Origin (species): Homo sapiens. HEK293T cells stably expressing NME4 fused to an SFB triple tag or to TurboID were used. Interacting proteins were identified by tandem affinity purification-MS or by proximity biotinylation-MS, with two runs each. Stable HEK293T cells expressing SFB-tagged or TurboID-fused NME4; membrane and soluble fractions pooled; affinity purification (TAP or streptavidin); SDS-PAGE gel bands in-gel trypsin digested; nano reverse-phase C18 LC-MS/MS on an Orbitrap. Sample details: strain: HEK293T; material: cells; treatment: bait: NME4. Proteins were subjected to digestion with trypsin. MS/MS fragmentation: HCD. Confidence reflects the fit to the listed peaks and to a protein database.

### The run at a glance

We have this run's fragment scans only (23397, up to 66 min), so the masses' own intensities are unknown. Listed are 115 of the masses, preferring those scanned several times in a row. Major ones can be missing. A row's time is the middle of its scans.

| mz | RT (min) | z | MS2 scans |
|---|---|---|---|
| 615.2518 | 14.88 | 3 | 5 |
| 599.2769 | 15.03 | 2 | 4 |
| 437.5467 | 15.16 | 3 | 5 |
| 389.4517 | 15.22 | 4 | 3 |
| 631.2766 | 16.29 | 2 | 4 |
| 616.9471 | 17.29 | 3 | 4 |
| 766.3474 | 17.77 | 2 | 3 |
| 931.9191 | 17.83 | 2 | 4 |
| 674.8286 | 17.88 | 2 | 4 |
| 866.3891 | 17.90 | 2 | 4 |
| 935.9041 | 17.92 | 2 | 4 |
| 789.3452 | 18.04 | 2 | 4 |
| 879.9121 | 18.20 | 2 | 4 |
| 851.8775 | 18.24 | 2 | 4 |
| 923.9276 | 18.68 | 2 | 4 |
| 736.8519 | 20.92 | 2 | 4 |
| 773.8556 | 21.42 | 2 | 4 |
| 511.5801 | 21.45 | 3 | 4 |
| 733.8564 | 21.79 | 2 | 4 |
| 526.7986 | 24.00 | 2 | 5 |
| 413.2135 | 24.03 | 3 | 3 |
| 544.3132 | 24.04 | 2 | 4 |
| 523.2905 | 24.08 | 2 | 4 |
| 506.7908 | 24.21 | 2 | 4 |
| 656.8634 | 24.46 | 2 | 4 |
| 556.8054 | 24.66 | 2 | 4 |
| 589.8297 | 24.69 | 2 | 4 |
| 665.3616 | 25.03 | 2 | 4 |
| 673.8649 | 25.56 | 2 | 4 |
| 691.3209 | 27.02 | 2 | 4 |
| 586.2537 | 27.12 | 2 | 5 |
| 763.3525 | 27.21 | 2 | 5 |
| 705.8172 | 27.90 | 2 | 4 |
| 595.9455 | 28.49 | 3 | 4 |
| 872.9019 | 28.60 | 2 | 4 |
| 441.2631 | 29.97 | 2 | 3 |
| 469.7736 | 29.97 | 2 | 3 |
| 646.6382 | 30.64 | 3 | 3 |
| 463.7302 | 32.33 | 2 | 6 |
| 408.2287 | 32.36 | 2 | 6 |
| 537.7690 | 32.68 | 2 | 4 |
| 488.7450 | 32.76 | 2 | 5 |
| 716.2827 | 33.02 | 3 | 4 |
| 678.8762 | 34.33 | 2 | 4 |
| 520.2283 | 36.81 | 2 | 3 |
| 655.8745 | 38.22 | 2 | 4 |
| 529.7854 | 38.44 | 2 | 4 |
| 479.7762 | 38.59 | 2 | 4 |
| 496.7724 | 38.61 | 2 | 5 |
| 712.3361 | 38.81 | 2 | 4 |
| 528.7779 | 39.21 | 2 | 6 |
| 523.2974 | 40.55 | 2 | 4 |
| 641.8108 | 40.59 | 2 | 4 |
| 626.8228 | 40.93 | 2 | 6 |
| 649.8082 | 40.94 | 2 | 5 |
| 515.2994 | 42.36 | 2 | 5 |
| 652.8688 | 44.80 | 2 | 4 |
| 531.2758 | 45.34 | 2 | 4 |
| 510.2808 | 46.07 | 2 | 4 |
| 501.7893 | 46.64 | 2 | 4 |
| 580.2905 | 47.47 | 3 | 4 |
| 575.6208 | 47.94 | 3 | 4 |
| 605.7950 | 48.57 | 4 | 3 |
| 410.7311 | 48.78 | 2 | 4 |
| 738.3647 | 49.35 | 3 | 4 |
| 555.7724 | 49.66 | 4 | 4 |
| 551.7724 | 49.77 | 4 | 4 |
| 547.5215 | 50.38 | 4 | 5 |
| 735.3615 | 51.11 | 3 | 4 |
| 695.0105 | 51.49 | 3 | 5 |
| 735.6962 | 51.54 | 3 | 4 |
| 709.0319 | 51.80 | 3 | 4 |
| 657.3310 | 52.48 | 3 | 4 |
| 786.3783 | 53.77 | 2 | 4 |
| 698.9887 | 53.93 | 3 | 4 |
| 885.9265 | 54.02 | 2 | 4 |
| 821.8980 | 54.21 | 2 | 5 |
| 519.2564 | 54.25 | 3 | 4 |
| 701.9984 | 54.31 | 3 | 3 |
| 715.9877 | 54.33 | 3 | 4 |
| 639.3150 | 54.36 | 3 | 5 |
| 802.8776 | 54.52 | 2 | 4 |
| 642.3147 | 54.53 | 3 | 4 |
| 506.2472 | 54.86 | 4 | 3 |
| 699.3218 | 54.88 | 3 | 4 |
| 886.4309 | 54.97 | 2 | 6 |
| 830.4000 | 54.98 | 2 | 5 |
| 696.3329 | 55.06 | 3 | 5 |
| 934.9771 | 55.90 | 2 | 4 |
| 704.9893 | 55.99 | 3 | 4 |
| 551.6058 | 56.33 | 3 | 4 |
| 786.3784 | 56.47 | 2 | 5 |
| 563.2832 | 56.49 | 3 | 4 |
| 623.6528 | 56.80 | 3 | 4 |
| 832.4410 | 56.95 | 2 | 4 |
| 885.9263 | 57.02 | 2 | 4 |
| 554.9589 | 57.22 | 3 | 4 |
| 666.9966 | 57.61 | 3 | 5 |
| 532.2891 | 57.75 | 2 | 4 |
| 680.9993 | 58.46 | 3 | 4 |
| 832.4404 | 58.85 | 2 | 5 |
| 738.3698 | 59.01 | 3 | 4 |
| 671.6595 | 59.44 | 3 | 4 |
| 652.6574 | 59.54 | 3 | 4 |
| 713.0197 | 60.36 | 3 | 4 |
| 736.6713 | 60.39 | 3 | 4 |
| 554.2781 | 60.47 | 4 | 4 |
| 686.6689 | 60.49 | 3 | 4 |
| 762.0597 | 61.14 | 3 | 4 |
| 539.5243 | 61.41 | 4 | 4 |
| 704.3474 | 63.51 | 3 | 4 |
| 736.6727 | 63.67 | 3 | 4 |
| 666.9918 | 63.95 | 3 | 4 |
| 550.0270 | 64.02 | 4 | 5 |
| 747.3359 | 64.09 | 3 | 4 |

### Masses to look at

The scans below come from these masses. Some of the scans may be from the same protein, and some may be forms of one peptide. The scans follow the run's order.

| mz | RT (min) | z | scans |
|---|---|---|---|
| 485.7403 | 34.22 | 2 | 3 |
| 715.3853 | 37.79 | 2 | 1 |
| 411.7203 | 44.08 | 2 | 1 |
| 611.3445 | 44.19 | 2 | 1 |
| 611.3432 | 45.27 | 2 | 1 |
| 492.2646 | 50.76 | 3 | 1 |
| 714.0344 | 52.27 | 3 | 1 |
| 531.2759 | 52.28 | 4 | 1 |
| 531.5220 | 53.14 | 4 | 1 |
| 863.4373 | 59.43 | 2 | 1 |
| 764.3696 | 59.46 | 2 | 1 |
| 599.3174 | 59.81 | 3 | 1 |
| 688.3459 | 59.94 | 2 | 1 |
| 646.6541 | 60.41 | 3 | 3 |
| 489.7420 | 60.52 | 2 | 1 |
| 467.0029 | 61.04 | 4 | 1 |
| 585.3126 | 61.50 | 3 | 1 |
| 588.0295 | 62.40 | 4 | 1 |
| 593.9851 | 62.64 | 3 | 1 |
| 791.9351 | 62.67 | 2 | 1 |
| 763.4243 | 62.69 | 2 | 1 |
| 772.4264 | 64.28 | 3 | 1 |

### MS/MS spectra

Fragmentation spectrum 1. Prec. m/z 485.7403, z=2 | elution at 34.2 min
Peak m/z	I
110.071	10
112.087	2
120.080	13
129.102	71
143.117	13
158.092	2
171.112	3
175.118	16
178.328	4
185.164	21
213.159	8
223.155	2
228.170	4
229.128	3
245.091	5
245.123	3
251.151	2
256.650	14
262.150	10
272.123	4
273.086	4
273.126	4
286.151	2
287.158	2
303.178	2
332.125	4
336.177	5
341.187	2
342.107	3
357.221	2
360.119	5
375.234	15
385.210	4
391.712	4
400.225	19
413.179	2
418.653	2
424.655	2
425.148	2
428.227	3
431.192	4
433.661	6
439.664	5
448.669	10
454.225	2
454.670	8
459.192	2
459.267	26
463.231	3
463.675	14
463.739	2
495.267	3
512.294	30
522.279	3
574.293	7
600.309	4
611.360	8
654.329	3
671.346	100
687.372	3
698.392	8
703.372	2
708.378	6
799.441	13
Leading candidate: [+26.0157]-EM[+15.9949]GVHISR
Confidence: 90%
Source protein: Arf-GAP with SH3 domain, ANK repeat and PH domain-containing protein 1 (ASAP1, Q9ULH1)
Annotation: y1 = 175.118, y2 = 262.150, y3 = 375.234, y4 = 512.294, y4++ = 256.650, y5 = 611.360, b3 = 360.119, b4 = 459.192, y1-NH3 = 158.092, y2-NH3 = 245.123, y3-H2O = 357.221, y4-NH3 = 495.267, b3-H2O = 342.107, a3 = 332.125, a4 = 431.192, imm H = 110.071, imm R-NH3 = 112.087

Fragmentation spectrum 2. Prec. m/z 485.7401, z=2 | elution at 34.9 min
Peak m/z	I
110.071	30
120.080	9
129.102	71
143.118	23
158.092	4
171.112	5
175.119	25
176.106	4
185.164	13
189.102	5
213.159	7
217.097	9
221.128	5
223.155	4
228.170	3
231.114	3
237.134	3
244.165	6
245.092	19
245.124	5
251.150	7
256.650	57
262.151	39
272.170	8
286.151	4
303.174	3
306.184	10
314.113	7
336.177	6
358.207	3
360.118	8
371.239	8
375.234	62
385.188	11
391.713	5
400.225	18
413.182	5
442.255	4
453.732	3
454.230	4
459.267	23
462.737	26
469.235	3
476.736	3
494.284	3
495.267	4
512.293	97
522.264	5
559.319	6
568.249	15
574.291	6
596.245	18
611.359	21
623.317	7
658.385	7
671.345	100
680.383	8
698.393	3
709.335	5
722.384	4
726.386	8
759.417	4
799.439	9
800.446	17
Same precursor as scan 1. A modification may sit on another residue here, which would move the fragments between the two sites. The peaks in common include that scan's b3, y1, y2, y3, y4, y4++ and y5.
Leading candidate: [+42.0106]-EMGVHISR
Confidence: 90%
Source protein: Arf-GAP with SH3 domain, ANK repeat and PH domain-containing protein 1 (ASAP1, Q9ULH1)
Annotation: y1 = 175.119, y2 = 262.151, y3 = 375.234, y4 = 512.293, y4++ = 256.650, y5 = 611.359, y5++ = 306.184, b3 = 360.118, b5 = 596.245, b6 = 709.335, y1-NH3 = 158.092, y2-NH3 = 245.124, y3-NH3 = 358.207, y4-H2O = 494.284, y4-NH3 = 495.267, a5 = 568.249, precursor-H2O++ = 476.736, HI-CO internal = 223.155, VH internal = 237.134, HI internal = 251.150, imm H = 110.071

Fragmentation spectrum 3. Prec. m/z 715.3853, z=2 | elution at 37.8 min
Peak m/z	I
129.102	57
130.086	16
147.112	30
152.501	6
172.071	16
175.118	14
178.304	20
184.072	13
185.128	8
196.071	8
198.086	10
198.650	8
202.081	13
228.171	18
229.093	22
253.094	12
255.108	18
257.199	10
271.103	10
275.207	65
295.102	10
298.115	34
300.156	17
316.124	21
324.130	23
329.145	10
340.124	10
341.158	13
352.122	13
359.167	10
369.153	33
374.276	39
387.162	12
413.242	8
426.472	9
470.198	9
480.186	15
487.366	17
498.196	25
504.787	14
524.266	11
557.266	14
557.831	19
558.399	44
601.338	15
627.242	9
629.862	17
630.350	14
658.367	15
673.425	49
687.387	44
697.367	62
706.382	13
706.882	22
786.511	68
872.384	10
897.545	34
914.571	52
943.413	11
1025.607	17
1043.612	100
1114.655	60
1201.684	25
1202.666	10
Leading candidate: GGGGSAEQLDALVKK
Confidence: 99%
Source protein: Glutaredoxin-related protein 5, mitochondrial (GLRX5, Q86SX6)
Annotation: y1 = 147.112, y2 = 275.207, y3 = 374.276, y4 = 487.366, y5 = 558.399, y6 = 673.425, y7 = 786.511, y8 = 914.571, y9 = 1043.612, y10 = 1114.655, y10++ = 557.831, y11 = 1201.684, y11++ = 601.338, y12++ = 629.862, y13++ = 658.367, b3 = 172.071, b4 = 229.093, b5 = 316.124, b6 = 387.162, b10 = 872.384, b11 = 943.413, y1-H2O = 129.102, y1-NH3 = 130.086, y2-H2O = 257.199, y8-NH3 = 897.545, y9-H2O = 1025.607, b5-H2O = 298.115, b6-H2O = 369.153, b7-H2O = 498.196, b8-NH3 = 627.242, a6 = 359.167, precursor-H2O++ = 706.382, precursor-NH3++ = 706.882, GGS-H2O internal = 184.072, AL internal = 185.128, GGS internal = 202.081, VK internal = 228.171, LDA internal = 300.156, AEQ internal = 329.145, LDAL internal = 413.242

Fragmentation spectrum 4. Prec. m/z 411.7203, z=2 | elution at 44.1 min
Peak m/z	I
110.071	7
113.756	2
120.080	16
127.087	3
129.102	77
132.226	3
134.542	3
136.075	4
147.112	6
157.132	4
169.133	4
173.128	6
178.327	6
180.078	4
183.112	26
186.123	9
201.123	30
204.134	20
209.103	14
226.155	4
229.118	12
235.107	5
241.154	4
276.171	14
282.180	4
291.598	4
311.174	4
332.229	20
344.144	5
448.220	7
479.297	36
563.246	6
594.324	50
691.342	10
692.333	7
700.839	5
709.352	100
Leading candidate: LDDFKGK
Confidence: 99%
Source protein: Thioredoxin-dependent peroxide reductase, mitochondrial (PRDX3, P30048) (or a close relative)
Annotation: y1 = 147.112, y2 = 204.134, y3 = 332.229, y4 = 479.297, y5 = 594.324, y6 = 709.352, b2 = 229.118, b3 = 344.144, y1-H2O = 129.102, y2-H2O = 186.123, y6-H2O = 691.342, a2 = 201.123, FK internal = 276.171, DFKG internal = 448.220, imm F = 120.080

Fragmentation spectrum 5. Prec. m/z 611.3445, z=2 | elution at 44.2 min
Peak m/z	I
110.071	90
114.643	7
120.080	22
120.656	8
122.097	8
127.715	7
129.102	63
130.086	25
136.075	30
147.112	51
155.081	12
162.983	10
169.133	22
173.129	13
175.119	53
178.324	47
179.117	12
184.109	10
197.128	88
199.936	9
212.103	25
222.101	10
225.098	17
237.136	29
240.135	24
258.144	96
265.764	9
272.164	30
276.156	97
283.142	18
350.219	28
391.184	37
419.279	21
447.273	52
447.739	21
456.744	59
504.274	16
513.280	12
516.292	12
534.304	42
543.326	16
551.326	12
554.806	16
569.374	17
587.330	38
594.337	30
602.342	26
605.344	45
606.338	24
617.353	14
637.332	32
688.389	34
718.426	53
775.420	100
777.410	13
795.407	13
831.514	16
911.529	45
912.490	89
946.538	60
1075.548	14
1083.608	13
Leading candidate: [+26.0157]-LGIHSALLDEK
Confidence: 85%
Source protein: Glutaredoxin-related protein 5, mitochondrial (GLRX5, Q86SX6)
Annotation: y1 = 147.112, y2 = 276.156, y3 = 391.184, y4 = 504.274, y5 = 617.353, y6 = 688.389, y7 = 775.420, y8 = 912.490, y8++ = 456.744, y9++ = 513.280, b2 = 197.128, b4 = 447.273, b5 = 534.304, b6 = 605.344, b7 = 718.426, b8 = 831.514, b9 = 946.538, y1-H2O = 129.102, y1-NH3 = 130.086, y2-H2O = 258.144, y8-H2O++ = 447.739, b2-H2O = 179.117, b5-H2O = 516.292, b6-H2O = 587.330, a2 = 169.133, a4 = 419.279, precursor-H2O++ = 602.342, HS internal = 225.098, imm H = 110.071

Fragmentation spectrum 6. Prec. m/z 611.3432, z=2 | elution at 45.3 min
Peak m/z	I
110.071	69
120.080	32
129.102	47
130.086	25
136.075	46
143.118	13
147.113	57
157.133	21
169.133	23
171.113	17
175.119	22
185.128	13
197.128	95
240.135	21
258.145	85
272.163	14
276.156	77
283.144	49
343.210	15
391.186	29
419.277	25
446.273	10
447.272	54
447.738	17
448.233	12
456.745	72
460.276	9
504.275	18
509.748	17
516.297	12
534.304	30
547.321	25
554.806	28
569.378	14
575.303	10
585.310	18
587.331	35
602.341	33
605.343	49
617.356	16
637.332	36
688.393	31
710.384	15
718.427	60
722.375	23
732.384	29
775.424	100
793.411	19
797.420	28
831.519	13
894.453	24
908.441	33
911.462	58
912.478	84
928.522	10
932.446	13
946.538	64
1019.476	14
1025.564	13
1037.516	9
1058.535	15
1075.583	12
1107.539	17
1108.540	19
Same precursor as scan 5. Recurring here: scan 5's y2, y3, y4, y5, y6, y7, y8 and y8++.
Leading candidate: [+26.0157]-LGIHSALLDEK
Confidence: 80%
Source protein: Glutaredoxin-related protein 5, mitochondrial (GLRX5, Q86SX6), if the peptide is right
Annotation: y1 = 147.113, y2 = 276.156, y3 = 391.186, y4 = 504.275, y5 = 617.356, y6 = 688.393, y7 = 775.424, y8 = 912.478, y8++ = 456.745, y9 = 1025.564, b2 = 197.128, b4 = 447.272, b5 = 534.304, b6 = 605.343, b7 = 718.427, b8 = 831.519, b9 = 946.538, b10 = 1075.583, y1-H2O = 129.102, y1-NH3 = 130.086, y2-H2O = 258.145, y8-H2O = 894.453, y8-H2O++ = 447.738, y8-NH3++ = 448.233, b5-H2O = 516.297, b6-H2O = 587.331, b9-H2O = 928.522, a2 = 169.133, a4 = 419.277, precursor-H2O++ = 602.341, GI-CO internal = 143.118, AL-CO internal = 157.133, GI internal = 171.113, AL internal = 185.128, SAL internal = 272.163, imm H = 110.071

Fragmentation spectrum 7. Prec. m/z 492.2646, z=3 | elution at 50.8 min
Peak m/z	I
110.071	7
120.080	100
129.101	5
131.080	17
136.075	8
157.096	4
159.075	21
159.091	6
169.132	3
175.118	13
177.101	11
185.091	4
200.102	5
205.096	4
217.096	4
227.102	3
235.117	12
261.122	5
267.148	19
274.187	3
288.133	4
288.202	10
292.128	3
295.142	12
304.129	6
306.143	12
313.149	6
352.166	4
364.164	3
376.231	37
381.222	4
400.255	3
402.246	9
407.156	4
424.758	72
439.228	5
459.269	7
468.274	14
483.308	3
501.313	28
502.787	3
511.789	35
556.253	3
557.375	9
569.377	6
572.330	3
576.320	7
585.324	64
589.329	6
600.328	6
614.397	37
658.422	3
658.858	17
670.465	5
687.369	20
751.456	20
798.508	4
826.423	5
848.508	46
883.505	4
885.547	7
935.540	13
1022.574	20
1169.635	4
Leading candidate: TGFFSSPHLVQVR
Confidence: 99%
Source protein: Folylpolyglutamate synthase, mitochondrial (FPGS, Q05932)
Annotation: y1 = 175.118, y2 = 274.187, y3 = 402.246, y4 = 501.313, y5 = 614.397, y6 = 751.456, y6++ = 376.231, y7 = 848.508, y7++ = 424.758, y8 = 935.540, y8++ = 468.274, y9 = 1022.574, y9++ = 511.789, y10 = 1169.635, y10++ = 585.324, y11++ = 658.858, y12++ = 687.369, b2 = 159.075, b3 = 306.143, y8-H2O++ = 459.269, y9-H2O++ = 502.787, y10-H2O++ = 576.320, b3-H2O = 288.133, a2 = 131.080, SP-CO internal = 157.096, GF-CO internal = 177.101, SP internal = 185.091, GF internal = 205.096, PH internal = 235.117, FF-CO internal = 267.148, FF internal = 295.142, GFF internal = 352.166, imm H = 110.071, imm F = 120.080

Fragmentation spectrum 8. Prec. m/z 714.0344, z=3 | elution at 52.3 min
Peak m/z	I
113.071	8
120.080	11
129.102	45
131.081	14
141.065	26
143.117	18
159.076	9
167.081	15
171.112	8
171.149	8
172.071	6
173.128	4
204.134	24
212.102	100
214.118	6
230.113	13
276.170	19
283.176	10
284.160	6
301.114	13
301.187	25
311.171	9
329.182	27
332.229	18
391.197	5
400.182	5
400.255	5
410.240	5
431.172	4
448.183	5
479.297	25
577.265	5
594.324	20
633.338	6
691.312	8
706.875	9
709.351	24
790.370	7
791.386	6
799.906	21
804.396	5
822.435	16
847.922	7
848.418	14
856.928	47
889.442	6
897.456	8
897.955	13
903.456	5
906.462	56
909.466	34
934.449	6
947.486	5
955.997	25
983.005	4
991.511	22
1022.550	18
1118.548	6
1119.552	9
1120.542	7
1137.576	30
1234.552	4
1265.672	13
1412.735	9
Against scan 4, this peptide measures about 1317.66 Da heavier. The peaks in common include that scan's y2, y3, y4, y5 and y6.
Leading candidate: GTAVVNGEFKDLSLDDFKGK
Confidence: 99%
Source protein: Thioredoxin-dependent peroxide reductase, mitochondrial (PRDX3, P30048)
Annotation: y2 = 204.134, y3 = 332.229, y4 = 479.297, y5 = 594.324, y6 = 709.351, y7 = 822.435, y8 = 909.466, y9 = 1022.550, y10 = 1137.576, y11 = 1265.672, y11++ = 633.338, y12 = 1412.735, y12++ = 706.875, y14++ = 799.906, y15++ = 856.928, y16++ = 906.462, y17++ = 955.997, y18++ = 991.511, b2 = 159.076, b3 = 230.113, b4 = 329.182, b11 = 1118.548, y1-H2O = 129.102, y10-NH3 = 1120.542, y14-NH3++ = 791.386, y15-H2O++ = 847.922, y15-NH3++ = 848.418, y16-H2O++ = 897.456, y16-NH3++ = 897.955, y17-NH3++ = 947.486, y18-NH3++ = 983.005, b2-H2O = 141.065, b3-H2O = 212.102, b4-H2O = 311.171, b5-H2O = 410.240, a2 = 131.081, a4 = 301.187, AV-CO internal = 143.117, AV internal = 171.112, NG internal = 172.071, VN internal = 214.118, FK internal = 276.170, NGE internal = 301.114, FKD internal = 391.197, VNGE internal = 400.182, NGEF internal = 448.183, imm F = 120.080

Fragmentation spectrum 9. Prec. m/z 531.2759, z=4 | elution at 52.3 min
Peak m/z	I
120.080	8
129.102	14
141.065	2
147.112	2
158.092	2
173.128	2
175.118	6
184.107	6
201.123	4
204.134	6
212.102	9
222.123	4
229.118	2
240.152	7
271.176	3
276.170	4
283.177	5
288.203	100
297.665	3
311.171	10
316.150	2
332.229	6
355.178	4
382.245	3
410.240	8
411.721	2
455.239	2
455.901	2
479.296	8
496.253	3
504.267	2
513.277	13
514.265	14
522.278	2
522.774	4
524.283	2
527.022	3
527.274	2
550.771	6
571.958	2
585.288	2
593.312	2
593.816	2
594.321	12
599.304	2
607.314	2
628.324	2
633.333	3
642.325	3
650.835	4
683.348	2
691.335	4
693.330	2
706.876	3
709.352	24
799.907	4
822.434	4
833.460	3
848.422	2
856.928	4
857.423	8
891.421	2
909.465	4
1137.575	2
Against scan 8, the neutral mass is about 18.01 Da lighter. The peaks in common include that scan's y6, y7, y8, y10, y11++, y12++, y14++ and y15++. Moved by the same mass: that scan's b2 to 141.065, b3 to 212.102, b4 to 311.171.
Leading candidate: GT[-18.0106]AVVNGEFKDLSLDDFKGK
Confidence: 85%
Source protein: Thioredoxin-dependent peroxide reductase, mitochondrial (PRDX3, P30048)
Annotation: y1 = 147.112, y2 = 204.134, y3 = 332.229, y4 = 479.296, y4++ = 240.152, y5 = 594.321, y5++ = 297.665, y6 = 709.352, y6++ = 355.178, y7 = 822.434, y7++ = 411.721, y8 = 909.465, y8++ = 455.239, y10 = 1137.575, y11++ = 633.333, y12++ = 706.876, y14++ = 799.907, y15++ = 856.928, b2 = 141.065, b3 = 212.102, b4 = 311.171, b5 = 410.240, b6 = 524.283, b9 = 857.423, b11++ = 550.771, b12++ = 607.314, b13++ = 650.835, y1-H2O = 129.102, y6-H2O = 691.335, y15-NH3++ = 848.422, a3 = 184.107, a4 = 283.177, a5 = 382.245, precursor-NH3++++ = 527.022, LS-CO internal = 173.128, LS internal = 201.123, DL internal = 229.118, FK internal = 276.170, DLS internal = 316.150, imm F = 120.080, precursor-NH3++++ isotope = 527.274

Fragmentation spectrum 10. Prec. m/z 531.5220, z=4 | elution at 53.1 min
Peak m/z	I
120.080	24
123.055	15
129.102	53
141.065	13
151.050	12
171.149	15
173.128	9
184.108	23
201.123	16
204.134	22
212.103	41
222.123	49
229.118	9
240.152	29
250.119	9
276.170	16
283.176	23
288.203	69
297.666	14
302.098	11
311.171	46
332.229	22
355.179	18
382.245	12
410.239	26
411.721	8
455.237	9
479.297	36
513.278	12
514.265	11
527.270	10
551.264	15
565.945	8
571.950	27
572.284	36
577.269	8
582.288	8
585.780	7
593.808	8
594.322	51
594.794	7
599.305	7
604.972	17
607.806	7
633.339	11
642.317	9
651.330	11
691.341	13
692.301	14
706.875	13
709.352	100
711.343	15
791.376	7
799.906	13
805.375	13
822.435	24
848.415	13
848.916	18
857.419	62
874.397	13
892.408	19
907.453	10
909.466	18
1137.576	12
Compared with scan 8, the neutral mass is about 17.02 Da lighter. Shared peaks include that scan's y5, y6, y7, y8, y10, y11++, y12++ and y14++. Shifted by that mass, divided by the ion's charge: that scan's y15++ to 848.415.
Leading candidate: GTAVVN[-17.0265]GEFKDLSLDDFKGK
Confidence: 75%
Source protein: Thioredoxin-dependent peroxide reductase, mitochondrial (PRDX3, P30048), if the peptide is right
Annotation: y2 = 204.134, y3 = 332.229, y4 = 479.297, y4++ = 240.152, y5 = 594.322, y5++ = 297.666, y6 = 709.352, y6++ = 355.179, y7 = 822.435, y7++ = 411.721, y8 = 909.466, y8++ = 455.237, y10 = 1137.576, y11++ = 633.339, y12++ = 706.875, y14++ = 799.906, y15++ = 848.415, y15+++ = 565.945, b7 = 582.288, b11++ = 551.264, b12++ = 607.806, y1-H2O = 129.102, y6-H2O = 691.341, b2-H2O = 141.065, b3-H2O = 212.103, b4-H2O = 311.171, b5-H2O = 410.239, b13-H2O++ = 642.317, precursor-NH3++++ = 527.270, LS-CO internal = 173.128, LS internal = 201.123, DL internal = 229.118, FK internal = 276.170, imm F = 120.080, y15++ isotope = 848.916

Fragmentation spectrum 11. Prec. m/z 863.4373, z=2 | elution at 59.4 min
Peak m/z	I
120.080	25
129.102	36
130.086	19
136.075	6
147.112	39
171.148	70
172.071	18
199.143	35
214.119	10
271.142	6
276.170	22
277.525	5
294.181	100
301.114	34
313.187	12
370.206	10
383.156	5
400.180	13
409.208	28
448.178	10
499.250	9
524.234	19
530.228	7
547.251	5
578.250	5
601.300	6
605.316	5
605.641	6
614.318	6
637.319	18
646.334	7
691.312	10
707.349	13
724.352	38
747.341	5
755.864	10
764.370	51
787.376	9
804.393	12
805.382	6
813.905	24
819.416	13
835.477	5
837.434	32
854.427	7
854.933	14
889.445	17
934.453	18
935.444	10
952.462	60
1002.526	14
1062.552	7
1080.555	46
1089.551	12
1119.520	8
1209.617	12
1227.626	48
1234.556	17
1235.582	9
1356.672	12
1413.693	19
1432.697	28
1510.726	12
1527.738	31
Leading candidate: VVNGEFKDLSLDDFK
Confidence: 99%
Source protein: Thioredoxin-dependent peroxide reductase, mitochondrial (PRDX3, P30048)
Annotation: y1 = 147.112, y2 = 294.181, y3 = 409.208, y4 = 524.234, y5 = 637.319, y6 = 724.352, y7 = 837.434, y8 = 952.462, y9 = 1080.555, y10 = 1227.626, y10++ = 614.318, y11 = 1356.672, y12 = 1413.693, y12++ = 707.349, y13 = 1527.738, y13++ = 764.370, y14++ = 813.905, b2 = 199.143, b3 = 313.187, b4 = 370.206, b5 = 499.250, b8 = 889.445, b9 = 1002.526, b10 = 1089.551, b13 = 1432.697, y1-H2O = 129.102, y1-NH3 = 130.086, y2-H2O = 276.170, y8-H2O = 934.453, y8-NH3 = 935.444, y9-H2O = 1062.552, y10-H2O = 1209.617, y10-H2O++ = 605.316, a2 = 171.148, precursor-H2O++ = 854.427, precursor-NH3++ = 854.933, NG internal = 172.071, VN internal = 214.119, VNG internal = 271.142, NGE internal = 301.114, VNGE internal = 400.180, imm F = 120.080

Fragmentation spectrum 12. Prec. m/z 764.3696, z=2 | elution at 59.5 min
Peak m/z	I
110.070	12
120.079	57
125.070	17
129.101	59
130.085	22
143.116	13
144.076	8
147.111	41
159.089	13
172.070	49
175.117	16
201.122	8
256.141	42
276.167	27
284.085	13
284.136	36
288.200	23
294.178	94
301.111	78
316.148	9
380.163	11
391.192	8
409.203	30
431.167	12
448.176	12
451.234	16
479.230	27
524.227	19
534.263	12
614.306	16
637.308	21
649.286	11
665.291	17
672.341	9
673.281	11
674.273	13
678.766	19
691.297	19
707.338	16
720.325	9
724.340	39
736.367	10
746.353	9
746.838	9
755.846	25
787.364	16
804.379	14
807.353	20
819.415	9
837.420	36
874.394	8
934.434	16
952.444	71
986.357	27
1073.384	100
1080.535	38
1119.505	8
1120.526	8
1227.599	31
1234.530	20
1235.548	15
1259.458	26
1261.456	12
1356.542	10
Relative to scan 11, the neutral mass is about 198.14 Da lighter. Recurring here: scan 11's y5, y6, y7, y8, y9, y10, y10++ and y12++. Shifted by that mass: scan 11's b4 to 172.070 (b2 here), b5 to 301.111 (b3 here), b8 to 691.297 (b6 here), b9 to 804.379 (b7 here).
Leading candidate: NGEFKDLSLDDFK
Confidence: 99%
Source protein: Thioredoxin-dependent peroxide reductase, mitochondrial (PRDX3, P30048)
Annotation: y1 = 147.111, y2 = 294.178, y3 = 409.203, y4 = 524.227, y5 = 637.308, y6 = 724.340, y7 = 837.420, y8 = 952.444, y9 = 1080.535, y10 = 1227.599, y10++ = 614.306, y12++ = 707.338, b2 = 172.070, b3 = 301.111, b4 = 448.176, b6 = 691.297, b7 = 804.379, b10 = 1119.505, b11 = 1234.530, y1-H2O = 129.101, y1-NH3 = 130.085, y2-H2O = 276.167, y3-H2O = 391.192, y7-H2O = 819.415, y8-H2O = 934.434, b3-NH3 = 284.085, b6-H2O = 673.281, b6-NH3 = 674.273, b8-NH3 = 874.394, a2 = 144.076, precursor-NH3++ = 755.846, LS internal = 201.122, SLDD internal = 431.167, imm F = 120.079

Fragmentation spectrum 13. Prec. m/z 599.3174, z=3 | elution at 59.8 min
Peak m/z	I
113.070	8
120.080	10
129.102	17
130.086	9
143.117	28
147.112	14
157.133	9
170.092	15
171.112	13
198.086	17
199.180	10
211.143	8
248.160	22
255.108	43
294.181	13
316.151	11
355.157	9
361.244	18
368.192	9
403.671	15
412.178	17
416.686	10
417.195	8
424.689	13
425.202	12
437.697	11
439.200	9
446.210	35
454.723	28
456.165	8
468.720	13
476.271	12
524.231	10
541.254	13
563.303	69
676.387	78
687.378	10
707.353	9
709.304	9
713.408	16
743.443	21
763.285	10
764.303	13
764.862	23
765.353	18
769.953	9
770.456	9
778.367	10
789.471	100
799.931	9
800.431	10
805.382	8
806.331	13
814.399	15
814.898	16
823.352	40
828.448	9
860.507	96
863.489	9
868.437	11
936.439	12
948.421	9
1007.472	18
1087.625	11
Leading candidate: [+26.0157]-NGGLGHM[+15.9949]NIALLSDLTK
Confidence: 75%
Could also be: [+26.0157]-NGGLGH[+15.9949]MNIALLSDLTK, probability 5%
Source protein: Thioredoxin-dependent peroxide reductase, mitochondrial (PRDX3, P30048)
Annotation (first sequence): y1 = 147.112, y2 = 248.160, y3 = 361.244, y4 = 476.271, y5 = 563.303, y6 = 676.387, y7 = 789.471, y8 = 860.507, y10 = 1087.625, y15++ = 799.931, y16++ = 828.448, b2 = 198.086, b3 = 255.108, b4 = 368.192, b7 = 709.304, b7++ = 355.157, b8 = 823.352, b8++ = 412.178, b9 = 936.439, b9++ = 468.720, b10 = 1007.472, y1-H2O = 129.102, y1-NH3 = 130.086, b8-NH3 = 806.331, a1 = 113.070, a2 = 170.092, GL-CO internal = 143.117, GL internal = 171.112, LSD internal = 316.151, SDLT internal = 417.195, GHM[+15.9949]N internal = 456.165, y15++ isotope = 800.431

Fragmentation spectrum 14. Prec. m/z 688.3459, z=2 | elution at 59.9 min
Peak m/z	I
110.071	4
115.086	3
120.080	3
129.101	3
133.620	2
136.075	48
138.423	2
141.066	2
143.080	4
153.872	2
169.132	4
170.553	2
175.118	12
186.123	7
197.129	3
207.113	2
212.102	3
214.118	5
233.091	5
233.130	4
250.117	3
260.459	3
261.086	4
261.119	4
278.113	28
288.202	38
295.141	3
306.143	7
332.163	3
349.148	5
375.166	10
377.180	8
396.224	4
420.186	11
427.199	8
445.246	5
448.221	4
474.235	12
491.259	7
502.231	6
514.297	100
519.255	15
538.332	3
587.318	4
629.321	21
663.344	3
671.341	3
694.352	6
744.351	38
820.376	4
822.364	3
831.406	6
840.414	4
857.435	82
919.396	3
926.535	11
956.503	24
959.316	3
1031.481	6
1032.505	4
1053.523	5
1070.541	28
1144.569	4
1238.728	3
Leading candidate: AAYNVLDDPELR
Confidence: 99%
Source protein: Glutaredoxin-related protein 5, mitochondrial (GLRX5, Q86SX6)
Annotation: y1 = 175.118, y2 = 288.202, y4 = 514.297, y5 = 629.321, y6 = 744.351, y7 = 857.435, y8 = 956.503, y9 = 1070.541, b2 = 143.080, b3 = 306.143, b4 = 420.186, b5 = 519.255, y7-NH3 = 840.414, y9-NH3 = 1053.523, b5-NH3 = 502.231, a2 = 115.086, a5 = 491.259, NV-CO internal = 186.123, NV internal = 214.118, YN-CO internal = 250.117, YN internal = 278.113, AYN internal = 349.148, YNV internal = 377.180, imm Y = 136.075

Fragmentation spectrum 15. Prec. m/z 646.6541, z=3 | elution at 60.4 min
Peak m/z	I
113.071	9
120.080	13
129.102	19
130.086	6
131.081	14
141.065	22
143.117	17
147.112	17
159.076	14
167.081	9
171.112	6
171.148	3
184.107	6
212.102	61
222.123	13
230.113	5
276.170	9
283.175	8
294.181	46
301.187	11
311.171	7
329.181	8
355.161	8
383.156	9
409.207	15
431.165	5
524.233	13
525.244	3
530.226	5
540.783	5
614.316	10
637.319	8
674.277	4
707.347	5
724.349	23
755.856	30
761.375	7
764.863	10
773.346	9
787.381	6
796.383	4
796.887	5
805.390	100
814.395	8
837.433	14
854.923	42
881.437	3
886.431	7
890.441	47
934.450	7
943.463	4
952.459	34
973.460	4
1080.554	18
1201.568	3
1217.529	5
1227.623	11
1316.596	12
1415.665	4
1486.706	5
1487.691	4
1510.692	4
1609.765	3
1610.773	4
Against scan 8, this peptide measures about 202.14 Da lighter. Shared peaks include that scan's b2, b3 and b4. Moved by the same mass, divided by the ion's charge: scan 8's y15++ to 755.856 (y13++ here), y16++ to 805.390 (y14++ here), y17++ to 854.923 (y15++ here), y18++ to 890.441 (y16++ here).
Leading candidate: GTAVVN[-17.0265]GEFKDLSLDDFK
Confidence: 75%
Source protein: Thioredoxin-dependent peroxide reductase, mitochondrial (PRDX3, P30048), if the peptide is right
Annotation: y1 = 147.112, y2 = 294.181, y3 = 409.207, y4 = 524.233, y5 = 637.319, y6 = 724.349, y7 = 837.433, y8 = 952.459, y9 = 1080.554, y9++ = 540.783, y10 = 1227.623, y10++ = 614.316, y12++ = 707.347, y13 = 1510.692, y13++ = 755.856, y14 = 1609.765, y14++ = 805.390, y15++ = 854.923, y16++ = 890.441, b2 = 159.076, b3 = 230.113, b4 = 329.181, y1-H2O = 129.102, y1-NH3 = 130.086, y2-H2O = 276.170, y8-H2O = 934.450, y14-H2O++ = 796.383, y16-H2O++ = 881.437, b2-H2O = 141.065, b3-H2O = 212.102, b4-H2O = 311.171, a2 = 131.081, a4 = 301.187, AV-CO internal = 143.117, AV internal = 171.112, VN[-17.0265]GE internal = 383.156, imm F = 120.080, y14-H2O++ isotope = 796.887, y14 isotope = 1610.773

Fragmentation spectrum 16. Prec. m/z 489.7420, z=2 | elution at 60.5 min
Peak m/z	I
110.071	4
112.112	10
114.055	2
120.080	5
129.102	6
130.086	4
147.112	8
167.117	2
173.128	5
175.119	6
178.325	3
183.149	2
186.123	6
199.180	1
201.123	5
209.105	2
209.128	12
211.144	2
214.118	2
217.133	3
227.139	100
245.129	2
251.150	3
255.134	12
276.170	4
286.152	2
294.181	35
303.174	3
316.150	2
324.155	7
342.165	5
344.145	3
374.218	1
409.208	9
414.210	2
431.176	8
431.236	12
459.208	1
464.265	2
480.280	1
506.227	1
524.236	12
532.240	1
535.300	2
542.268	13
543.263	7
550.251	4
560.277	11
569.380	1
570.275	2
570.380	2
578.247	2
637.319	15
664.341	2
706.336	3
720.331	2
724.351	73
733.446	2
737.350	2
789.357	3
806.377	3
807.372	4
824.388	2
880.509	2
Relative to scan 12, the neutral mass is about 549.26 Da lighter. Shared peaks include scan 12's y1, y2, y3, y4, y5 and y6.
Leading candidate: [+26.0157]-DLSLDDFK
Confidence: 85%
Source protein: Thioredoxin-dependent peroxide reductase, mitochondrial (PRDX3, P30048)
Annotation: y1 = 147.112, y2 = 294.181, y3 = 409.208, y4 = 524.236, y5 = 637.319, y6 = 724.351, b2 = 255.134, b3 = 342.165, b5 = 570.275, y1-H2O = 129.102, y1-NH3 = 130.086, y2-H2O = 276.170, y4-H2O = 506.227, y6-H2O = 706.336, b3-H2O = 324.155, a1 = 114.055, a2 = 227.139, LS-CO internal = 173.128, LS internal = 201.123, SLD internal = 316.150, LDD internal = 344.145, SLDD internal = 431.176, imm F = 120.080

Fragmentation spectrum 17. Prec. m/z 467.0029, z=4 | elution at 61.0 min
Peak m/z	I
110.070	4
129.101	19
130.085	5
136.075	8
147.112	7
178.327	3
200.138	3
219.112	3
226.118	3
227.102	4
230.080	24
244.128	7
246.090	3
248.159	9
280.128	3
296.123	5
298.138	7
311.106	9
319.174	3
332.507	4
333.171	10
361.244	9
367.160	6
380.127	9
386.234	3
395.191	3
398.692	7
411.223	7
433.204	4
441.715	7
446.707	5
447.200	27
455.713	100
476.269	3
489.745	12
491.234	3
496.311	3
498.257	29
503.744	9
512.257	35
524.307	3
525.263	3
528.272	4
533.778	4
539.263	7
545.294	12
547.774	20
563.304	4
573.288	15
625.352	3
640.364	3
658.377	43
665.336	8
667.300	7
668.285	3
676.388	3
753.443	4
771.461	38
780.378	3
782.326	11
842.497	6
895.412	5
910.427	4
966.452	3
Leading candidate: KNGGLGHMN[-17.0265]IALLSDLTK
Confidence: 20%
Could also be: KN[-17.0265]GGLGHMNIALLSDLTK, probability 15%
Source protein: Thioredoxin-dependent peroxide reductase, mitochondrial (PRDX3, P30048), if the peptide is right
Annotation (first sequence): y1 = 147.112, y2 = 248.159, y3 = 361.244, y4 = 476.269, y5 = 563.304, y6 = 676.388, b9++ = 446.707, b9+++ = 298.138, y1-H2O = 129.101, y1-NH3 = 130.085, y5-H2O = 545.294, y6-H2O = 658.377, y7-H2O = 771.461, y7-H2O++ = 386.234, y8-H2O = 842.497, b2-NH3 = 226.118, imm H = 110.070

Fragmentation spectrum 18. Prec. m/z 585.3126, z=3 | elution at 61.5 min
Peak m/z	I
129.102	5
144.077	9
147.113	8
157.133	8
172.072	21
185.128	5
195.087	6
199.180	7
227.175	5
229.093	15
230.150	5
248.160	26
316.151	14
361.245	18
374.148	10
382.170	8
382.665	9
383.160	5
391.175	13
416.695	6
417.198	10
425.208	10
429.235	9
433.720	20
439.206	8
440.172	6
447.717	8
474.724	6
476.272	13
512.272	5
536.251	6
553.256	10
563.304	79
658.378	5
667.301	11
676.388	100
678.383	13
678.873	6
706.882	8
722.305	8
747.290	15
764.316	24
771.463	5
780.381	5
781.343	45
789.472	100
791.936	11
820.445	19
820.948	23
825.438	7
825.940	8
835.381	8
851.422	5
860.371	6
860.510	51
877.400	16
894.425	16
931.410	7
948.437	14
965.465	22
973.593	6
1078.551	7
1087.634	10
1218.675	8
Leading candidate: NGGLGHMNIALLSDLTK
Confidence: 99%
Source protein: Thioredoxin-dependent peroxide reductase, mitochondrial (PRDX3, P30048)
Annotation: y1 = 147.113, y2 = 248.160, y3 = 361.245, y4 = 476.272, y5 = 563.304, y6 = 676.388, y7 = 789.472, y8 = 860.510, y9 = 973.593, y10 = 1087.634, y11 = 1218.675, y13++ = 706.882, y15++ = 791.936, y16++ = 820.445, b2 = 172.072, b3 = 229.093, b7 = 667.301, b8 = 781.343, b8++ = 391.175, b9 = 894.425, b9++ = 447.717, b10 = 965.465, b11 = 1078.551, y1-H2O = 129.102, y2-H2O = 230.150, y6-H2O = 658.378, y7-H2O = 771.463, b5-NH3 = 382.170, b8-NH3 = 764.316, b8-NH3++ = 382.665, b9-NH3 = 877.400, b9-NH3++ = 439.206, b10-NH3 = 948.437, b10-NH3++ = 474.724, a2 = 144.077, IA-CO internal = 157.133, IA internal = 185.128, GH internal = 195.087, LL-CO internal = 199.180, LL internal = 227.175, LSD internal = 316.151, SDLT internal = 417.198, LLSD internal = 429.235, GHMN internal = 440.172, y16++ isotope = 820.948

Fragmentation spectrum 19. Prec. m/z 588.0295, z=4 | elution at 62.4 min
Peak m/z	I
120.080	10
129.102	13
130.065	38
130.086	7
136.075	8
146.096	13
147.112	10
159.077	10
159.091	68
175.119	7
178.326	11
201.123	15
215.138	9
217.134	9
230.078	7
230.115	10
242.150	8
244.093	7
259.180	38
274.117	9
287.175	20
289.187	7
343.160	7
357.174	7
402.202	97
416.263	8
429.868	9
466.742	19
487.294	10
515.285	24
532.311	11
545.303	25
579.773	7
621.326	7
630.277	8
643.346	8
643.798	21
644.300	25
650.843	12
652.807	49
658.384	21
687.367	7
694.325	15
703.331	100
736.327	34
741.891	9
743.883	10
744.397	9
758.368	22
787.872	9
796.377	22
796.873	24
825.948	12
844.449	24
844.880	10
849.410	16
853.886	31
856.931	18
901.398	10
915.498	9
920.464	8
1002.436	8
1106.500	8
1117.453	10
Leading candidate: [+26.0157]-IFDLQDWTQEDERDKDAAK
Confidence: 85%
Source protein: Succinate--CoA ligase [ADP-forming] subunit beta, mitochondrial (SUCLA2, Q9P2R7)
Annotation: y1 = 147.112, y3 = 289.187, y5 = 532.311, y8++ = 466.742, y11++ = 652.807, y12++ = 703.331, y13++ = 796.377, y14++ = 853.886, b2 = 287.175, b3 = 402.202, b4 = 515.285, b5 = 643.346, b6 = 758.368, y1-H2O = 129.102, y1-NH3 = 130.086, y2-NH3 = 201.123, y10-H2O++ = 579.773, y11-H2O++ = 643.798, y11-NH3++ = 644.300, y12-H2O++ = 694.325, y14-H2O++ = 844.880, a2 = 259.180, a4 = 487.294, TQ internal = 230.115, LQ internal = 242.150, QD internal = 244.093, DLQ internal = 357.174, imm F = 120.080, imm W = 159.091, y13++ isotope = 796.873

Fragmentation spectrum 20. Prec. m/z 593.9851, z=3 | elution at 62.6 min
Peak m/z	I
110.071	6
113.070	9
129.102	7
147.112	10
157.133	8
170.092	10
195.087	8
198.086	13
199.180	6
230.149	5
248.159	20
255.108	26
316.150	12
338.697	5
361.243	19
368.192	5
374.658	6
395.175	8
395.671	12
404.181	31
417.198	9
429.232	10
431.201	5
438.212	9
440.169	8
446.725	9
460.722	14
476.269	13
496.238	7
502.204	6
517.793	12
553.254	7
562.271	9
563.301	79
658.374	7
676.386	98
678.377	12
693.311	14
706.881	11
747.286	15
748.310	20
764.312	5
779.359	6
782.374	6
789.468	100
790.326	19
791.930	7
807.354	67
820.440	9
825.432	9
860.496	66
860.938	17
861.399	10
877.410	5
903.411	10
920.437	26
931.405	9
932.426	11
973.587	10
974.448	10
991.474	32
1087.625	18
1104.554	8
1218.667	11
Relative to scan 18, this peptide measures about 26.02 Da heavier. Shared peaks include that scan's y6, y7, y9, y10, y11, y13++, y15++ and y16++. Moved by the same mass, divided by the ion's charge: that scan's b2 to 198.086, b3 to 255.108, b7 to 693.311, b8 to 807.354, b8++ to 404.181.
Leading candidate: [+26.0157]-NGGLGHMNIALLSDLTK
Confidence: 55%
Source protein: Thioredoxin-dependent peroxide reductase, mitochondrial (PRDX3, P30048), if the peptide is right
Annotation: y1 = 147.112, y2 = 248.159, y3 = 361.243, y4 = 476.269, y5 = 563.301, y6 = 676.386, y6++ = 338.697, y7 = 789.468, y9 = 973.587, y10 = 1087.625, y11 = 1218.667, y13++ = 706.881, y15++ = 791.930, y16++ = 820.440, b2 = 198.086, b3 = 255.108, b4 = 368.192, b6 = 562.271, b7 = 693.311, b8 = 807.354, b8++ = 404.181, b9 = 920.437, b9++ = 460.722, b10 = 991.474, b10++ = 496.238, b11 = 1104.554, y1-H2O = 129.102, y2-H2O = 230.149, y6-H2O = 658.374, b8-NH3 = 790.326, b8-H2O++ = 395.175, b8-NH3++ = 395.671, b9-NH3 = 903.411, b10-NH3 = 974.448, a1 = 113.070, a2 = 170.092, a8 = 779.359, GH internal = 195.087, LSD internal = 316.150, SDLT internal = 417.198, LLSD internal = 429.232, GHMN internal = 440.169, imm H = 110.071

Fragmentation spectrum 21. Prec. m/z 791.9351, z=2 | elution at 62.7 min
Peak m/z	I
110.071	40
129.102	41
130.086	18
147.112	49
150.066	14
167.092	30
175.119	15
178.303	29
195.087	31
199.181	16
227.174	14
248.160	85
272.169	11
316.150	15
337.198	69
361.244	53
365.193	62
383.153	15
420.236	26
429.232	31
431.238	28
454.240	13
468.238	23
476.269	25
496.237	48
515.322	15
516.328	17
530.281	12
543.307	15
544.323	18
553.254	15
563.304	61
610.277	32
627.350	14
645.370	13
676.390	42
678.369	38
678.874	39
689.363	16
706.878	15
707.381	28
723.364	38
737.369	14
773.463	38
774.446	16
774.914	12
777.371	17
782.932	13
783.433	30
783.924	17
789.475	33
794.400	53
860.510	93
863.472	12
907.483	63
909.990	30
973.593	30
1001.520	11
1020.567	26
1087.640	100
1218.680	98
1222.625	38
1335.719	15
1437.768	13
Relative to scan 18, the neutral mass is about 171.06 Da lighter. Recurring here: that scan's y5, y6, y7, y8, y9, y10, y11 and y13++. Shifted by that mass: that scan's b7 to 496.237 (b5 here), b8 to 610.277 (b6 here), b9 to 723.364 (b7 here), b10 to 794.400 (b8 here), b11 to 907.483 (b9 here).
Leading candidate: GLGHMNIALLSDLTK
Confidence: 99%
Source protein: Thioredoxin-dependent peroxide reductase, mitochondrial (PRDX3, P30048)
Annotation: y1 = 147.112, y2 = 248.160, y3 = 361.244, y4 = 476.269, y5 = 563.304, y6 = 676.390, y7 = 789.475, y8 = 860.510, y9 = 973.593, y10 = 1087.640, y10++ = 544.323, y11 = 1218.680, y12++ = 678.369, y13++ = 706.878, b4 = 365.193, b5 = 496.237, b6 = 610.277, b7 = 723.364, b8 = 794.400, b9 = 907.483, b9++ = 454.240, b10 = 1020.567, b12 = 1222.625, b13 = 1335.719, y1-H2O = 129.102, y1-NH3 = 130.086, b8-NH3 = 777.371, a4 = 337.198, a5 = 468.238, precursor-H2O++ = 782.932, precursor-NH3++ = 783.433, GH-CO internal = 167.092, GH internal = 195.087, LL-CO internal = 199.181, LL internal = 227.174, LSD internal = 316.150, HMN internal = 383.153, LLSD internal = 429.232, imm H = 110.071, y12++ isotope = 678.874

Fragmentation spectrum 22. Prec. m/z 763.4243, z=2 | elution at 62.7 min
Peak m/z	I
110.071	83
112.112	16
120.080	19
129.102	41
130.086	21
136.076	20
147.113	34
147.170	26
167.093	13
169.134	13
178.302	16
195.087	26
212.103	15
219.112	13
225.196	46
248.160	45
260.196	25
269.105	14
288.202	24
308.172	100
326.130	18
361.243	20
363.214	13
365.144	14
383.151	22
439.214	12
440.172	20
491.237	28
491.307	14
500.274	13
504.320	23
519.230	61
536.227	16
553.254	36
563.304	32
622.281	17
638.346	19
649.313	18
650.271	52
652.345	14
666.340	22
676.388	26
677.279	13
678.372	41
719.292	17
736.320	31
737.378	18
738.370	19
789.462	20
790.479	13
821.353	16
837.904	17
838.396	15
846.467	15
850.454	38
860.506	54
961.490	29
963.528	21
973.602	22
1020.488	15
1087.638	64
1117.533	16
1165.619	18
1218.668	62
Compared with scan 21, the neutral mass is about 57.02 Da lighter. Shared peaks include scan 21's y5, y6, y7, y8, y9, y10, y11 and y12++. Moved by the same mass: that scan's b4 to 308.172 (b3 here), b5 to 439.214 (b4 here), b6 to 553.254 (b5 here), b7 to 666.340 (b6 here), b8 to 737.378 (b7 here).
Leading candidate: LGHMNIALLSDLTK
Confidence: 99%
Source protein: Thioredoxin-dependent peroxide reductase, mitochondrial (PRDX3, P30048)
Annotation: y1 = 147.113, y2 = 248.160, y3 = 361.243, y5 = 563.304, y6 = 676.388, y7 = 789.462, y8 = 860.506, y9 = 973.602, y10 = 1087.638, y11 = 1218.668, y12++ = 678.372, b3 = 308.172, b4 = 439.214, b5 = 553.254, b6 = 666.340, b7 = 737.378, b8 = 850.454, b9 = 963.528, b11 = 1165.619, y1-H2O = 129.102, y1-NH3 = 130.086, b5-NH3 = 536.227, b6-NH3 = 649.313, a6 = 638.346, GH-CO internal = 167.093, GH internal = 195.087, HM internal = 269.105, GHM internal = 326.130, HMN internal = 383.151, GHMN internal = 440.172, imm H = 110.071

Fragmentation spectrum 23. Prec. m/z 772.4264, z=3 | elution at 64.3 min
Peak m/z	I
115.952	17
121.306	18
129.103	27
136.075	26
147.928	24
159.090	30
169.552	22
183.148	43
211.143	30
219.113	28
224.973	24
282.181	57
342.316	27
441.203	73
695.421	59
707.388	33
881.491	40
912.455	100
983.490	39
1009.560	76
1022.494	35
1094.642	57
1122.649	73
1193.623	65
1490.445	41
Leading candidate: ASRPGLLWQLPLAPVFQPTSH
Confidence: 90%
Source protein: Folylpolyglutamate synthase, mitochondrial (FPGS, Q05932)
Annotation: y4 = 441.203, y8 = 912.455, y9 = 983.490, y11 = 1193.623, b7 = 695.421, b8 = 881.491, b9 = 1009.560, b10 = 1122.649, a10 = 1094.642, LP-CO internal = 183.148, LP internal = 211.143, PLA internal = 282.181, imm W = 159.090

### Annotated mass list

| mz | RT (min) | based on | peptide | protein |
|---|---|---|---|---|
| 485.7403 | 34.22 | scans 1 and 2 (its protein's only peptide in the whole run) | [+26.0157]-EM[+15.9949]GVHISR | ASAP1 (rests on one peptide) |
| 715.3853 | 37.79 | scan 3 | GGGGSAEQLDALVKK | GLRX5 |
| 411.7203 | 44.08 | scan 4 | LDDFKGK | PRDX3 (or a close relative) |
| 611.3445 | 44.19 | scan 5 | [+26.0157]-LGIHSALLDEK | GLRX5 |
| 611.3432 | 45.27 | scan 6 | [+26.0157]-LGIHSALLDEK (uncertain) | GLRX5, if the peptide is right |
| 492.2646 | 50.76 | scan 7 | TGFFSSPHLVQVR | FPGS |
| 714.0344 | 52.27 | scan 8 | GTAVVNGEFKDLSLDDFKGK | PRDX3 |
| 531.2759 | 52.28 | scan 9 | GT[-18.0106]AVVNGEFKDLSLDDFKGK | PRDX3 |
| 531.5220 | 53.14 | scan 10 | GTAVVN[-17.0265]GEFKDLSLDDFKGK (uncertain) | PRDX3, if the peptide is right |
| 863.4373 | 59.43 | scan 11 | VVNGEFKDLSLDDFK | PRDX3 |
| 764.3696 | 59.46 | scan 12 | NGEFKDLSLDDFK | PRDX3 |
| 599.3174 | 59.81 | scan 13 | [+26.0157]-NGGLGHM[+15.9949]NIALLSDLTK (site uncertain) | PRDX3 |
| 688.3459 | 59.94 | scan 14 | AAYNVLDDPELR | GLRX5 |
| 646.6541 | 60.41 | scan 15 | GTAVVN[-17.0265]GEFKDLSLDDFK (uncertain) | PRDX3, if the peptide is right |
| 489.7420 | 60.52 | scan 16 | [+26.0157]-DLSLDDFK | PRDX3 |
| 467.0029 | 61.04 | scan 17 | KNGGLGHMN[-17.0265]IALLSDLTK (only a guess) | PRDX3, if the peptide is right |
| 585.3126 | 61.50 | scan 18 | NGGLGHMNIALLSDLTK | PRDX3 |
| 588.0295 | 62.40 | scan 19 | [+26.0157]-IFDLQDWTQEDERDKDAAK | SUCLA2 |
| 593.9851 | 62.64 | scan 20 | [+26.0157]-NGGLGHMNIALLSDLTK (uncertain) | PRDX3, if the peptide is right |
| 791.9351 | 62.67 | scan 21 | GLGHMNIALLSDLTK | PRDX3 |
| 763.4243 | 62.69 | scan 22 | LGHMNIALLSDLTK | PRDX3 |
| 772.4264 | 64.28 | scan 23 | ASRPGLLWQLPLAPVFQPTSH | FPGS |

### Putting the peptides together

- Scans 3, 5 and 14: 3 peptides of Glutaredoxin-related protein 5, mitochondrial (GLRX5, Q86SX6). These scans cover residues 37-51, 86-97 and 141-151 of its 157 residues. Scan 6 may belong here too.
- Scans 4, 8, 9, 11, 12, 13, 16, 18, 21 and 22: 8 peptides of Thioredoxin-dependent peroxide reductase, mitochondrial (PRDX3, P30048). These scans cover residues 74-93 and 150-166 of its 256 residues. 1 of the peptides could also come from a close relative. Scans 10, 15, 17 and 20 may belong here too.
- Scans 7 and 23: 2 peptides of Folylpolyglutamate synthase, mitochondrial (FPGS, Q05932). These scans cover residues 125-137 and 330-350 of its 587 residues.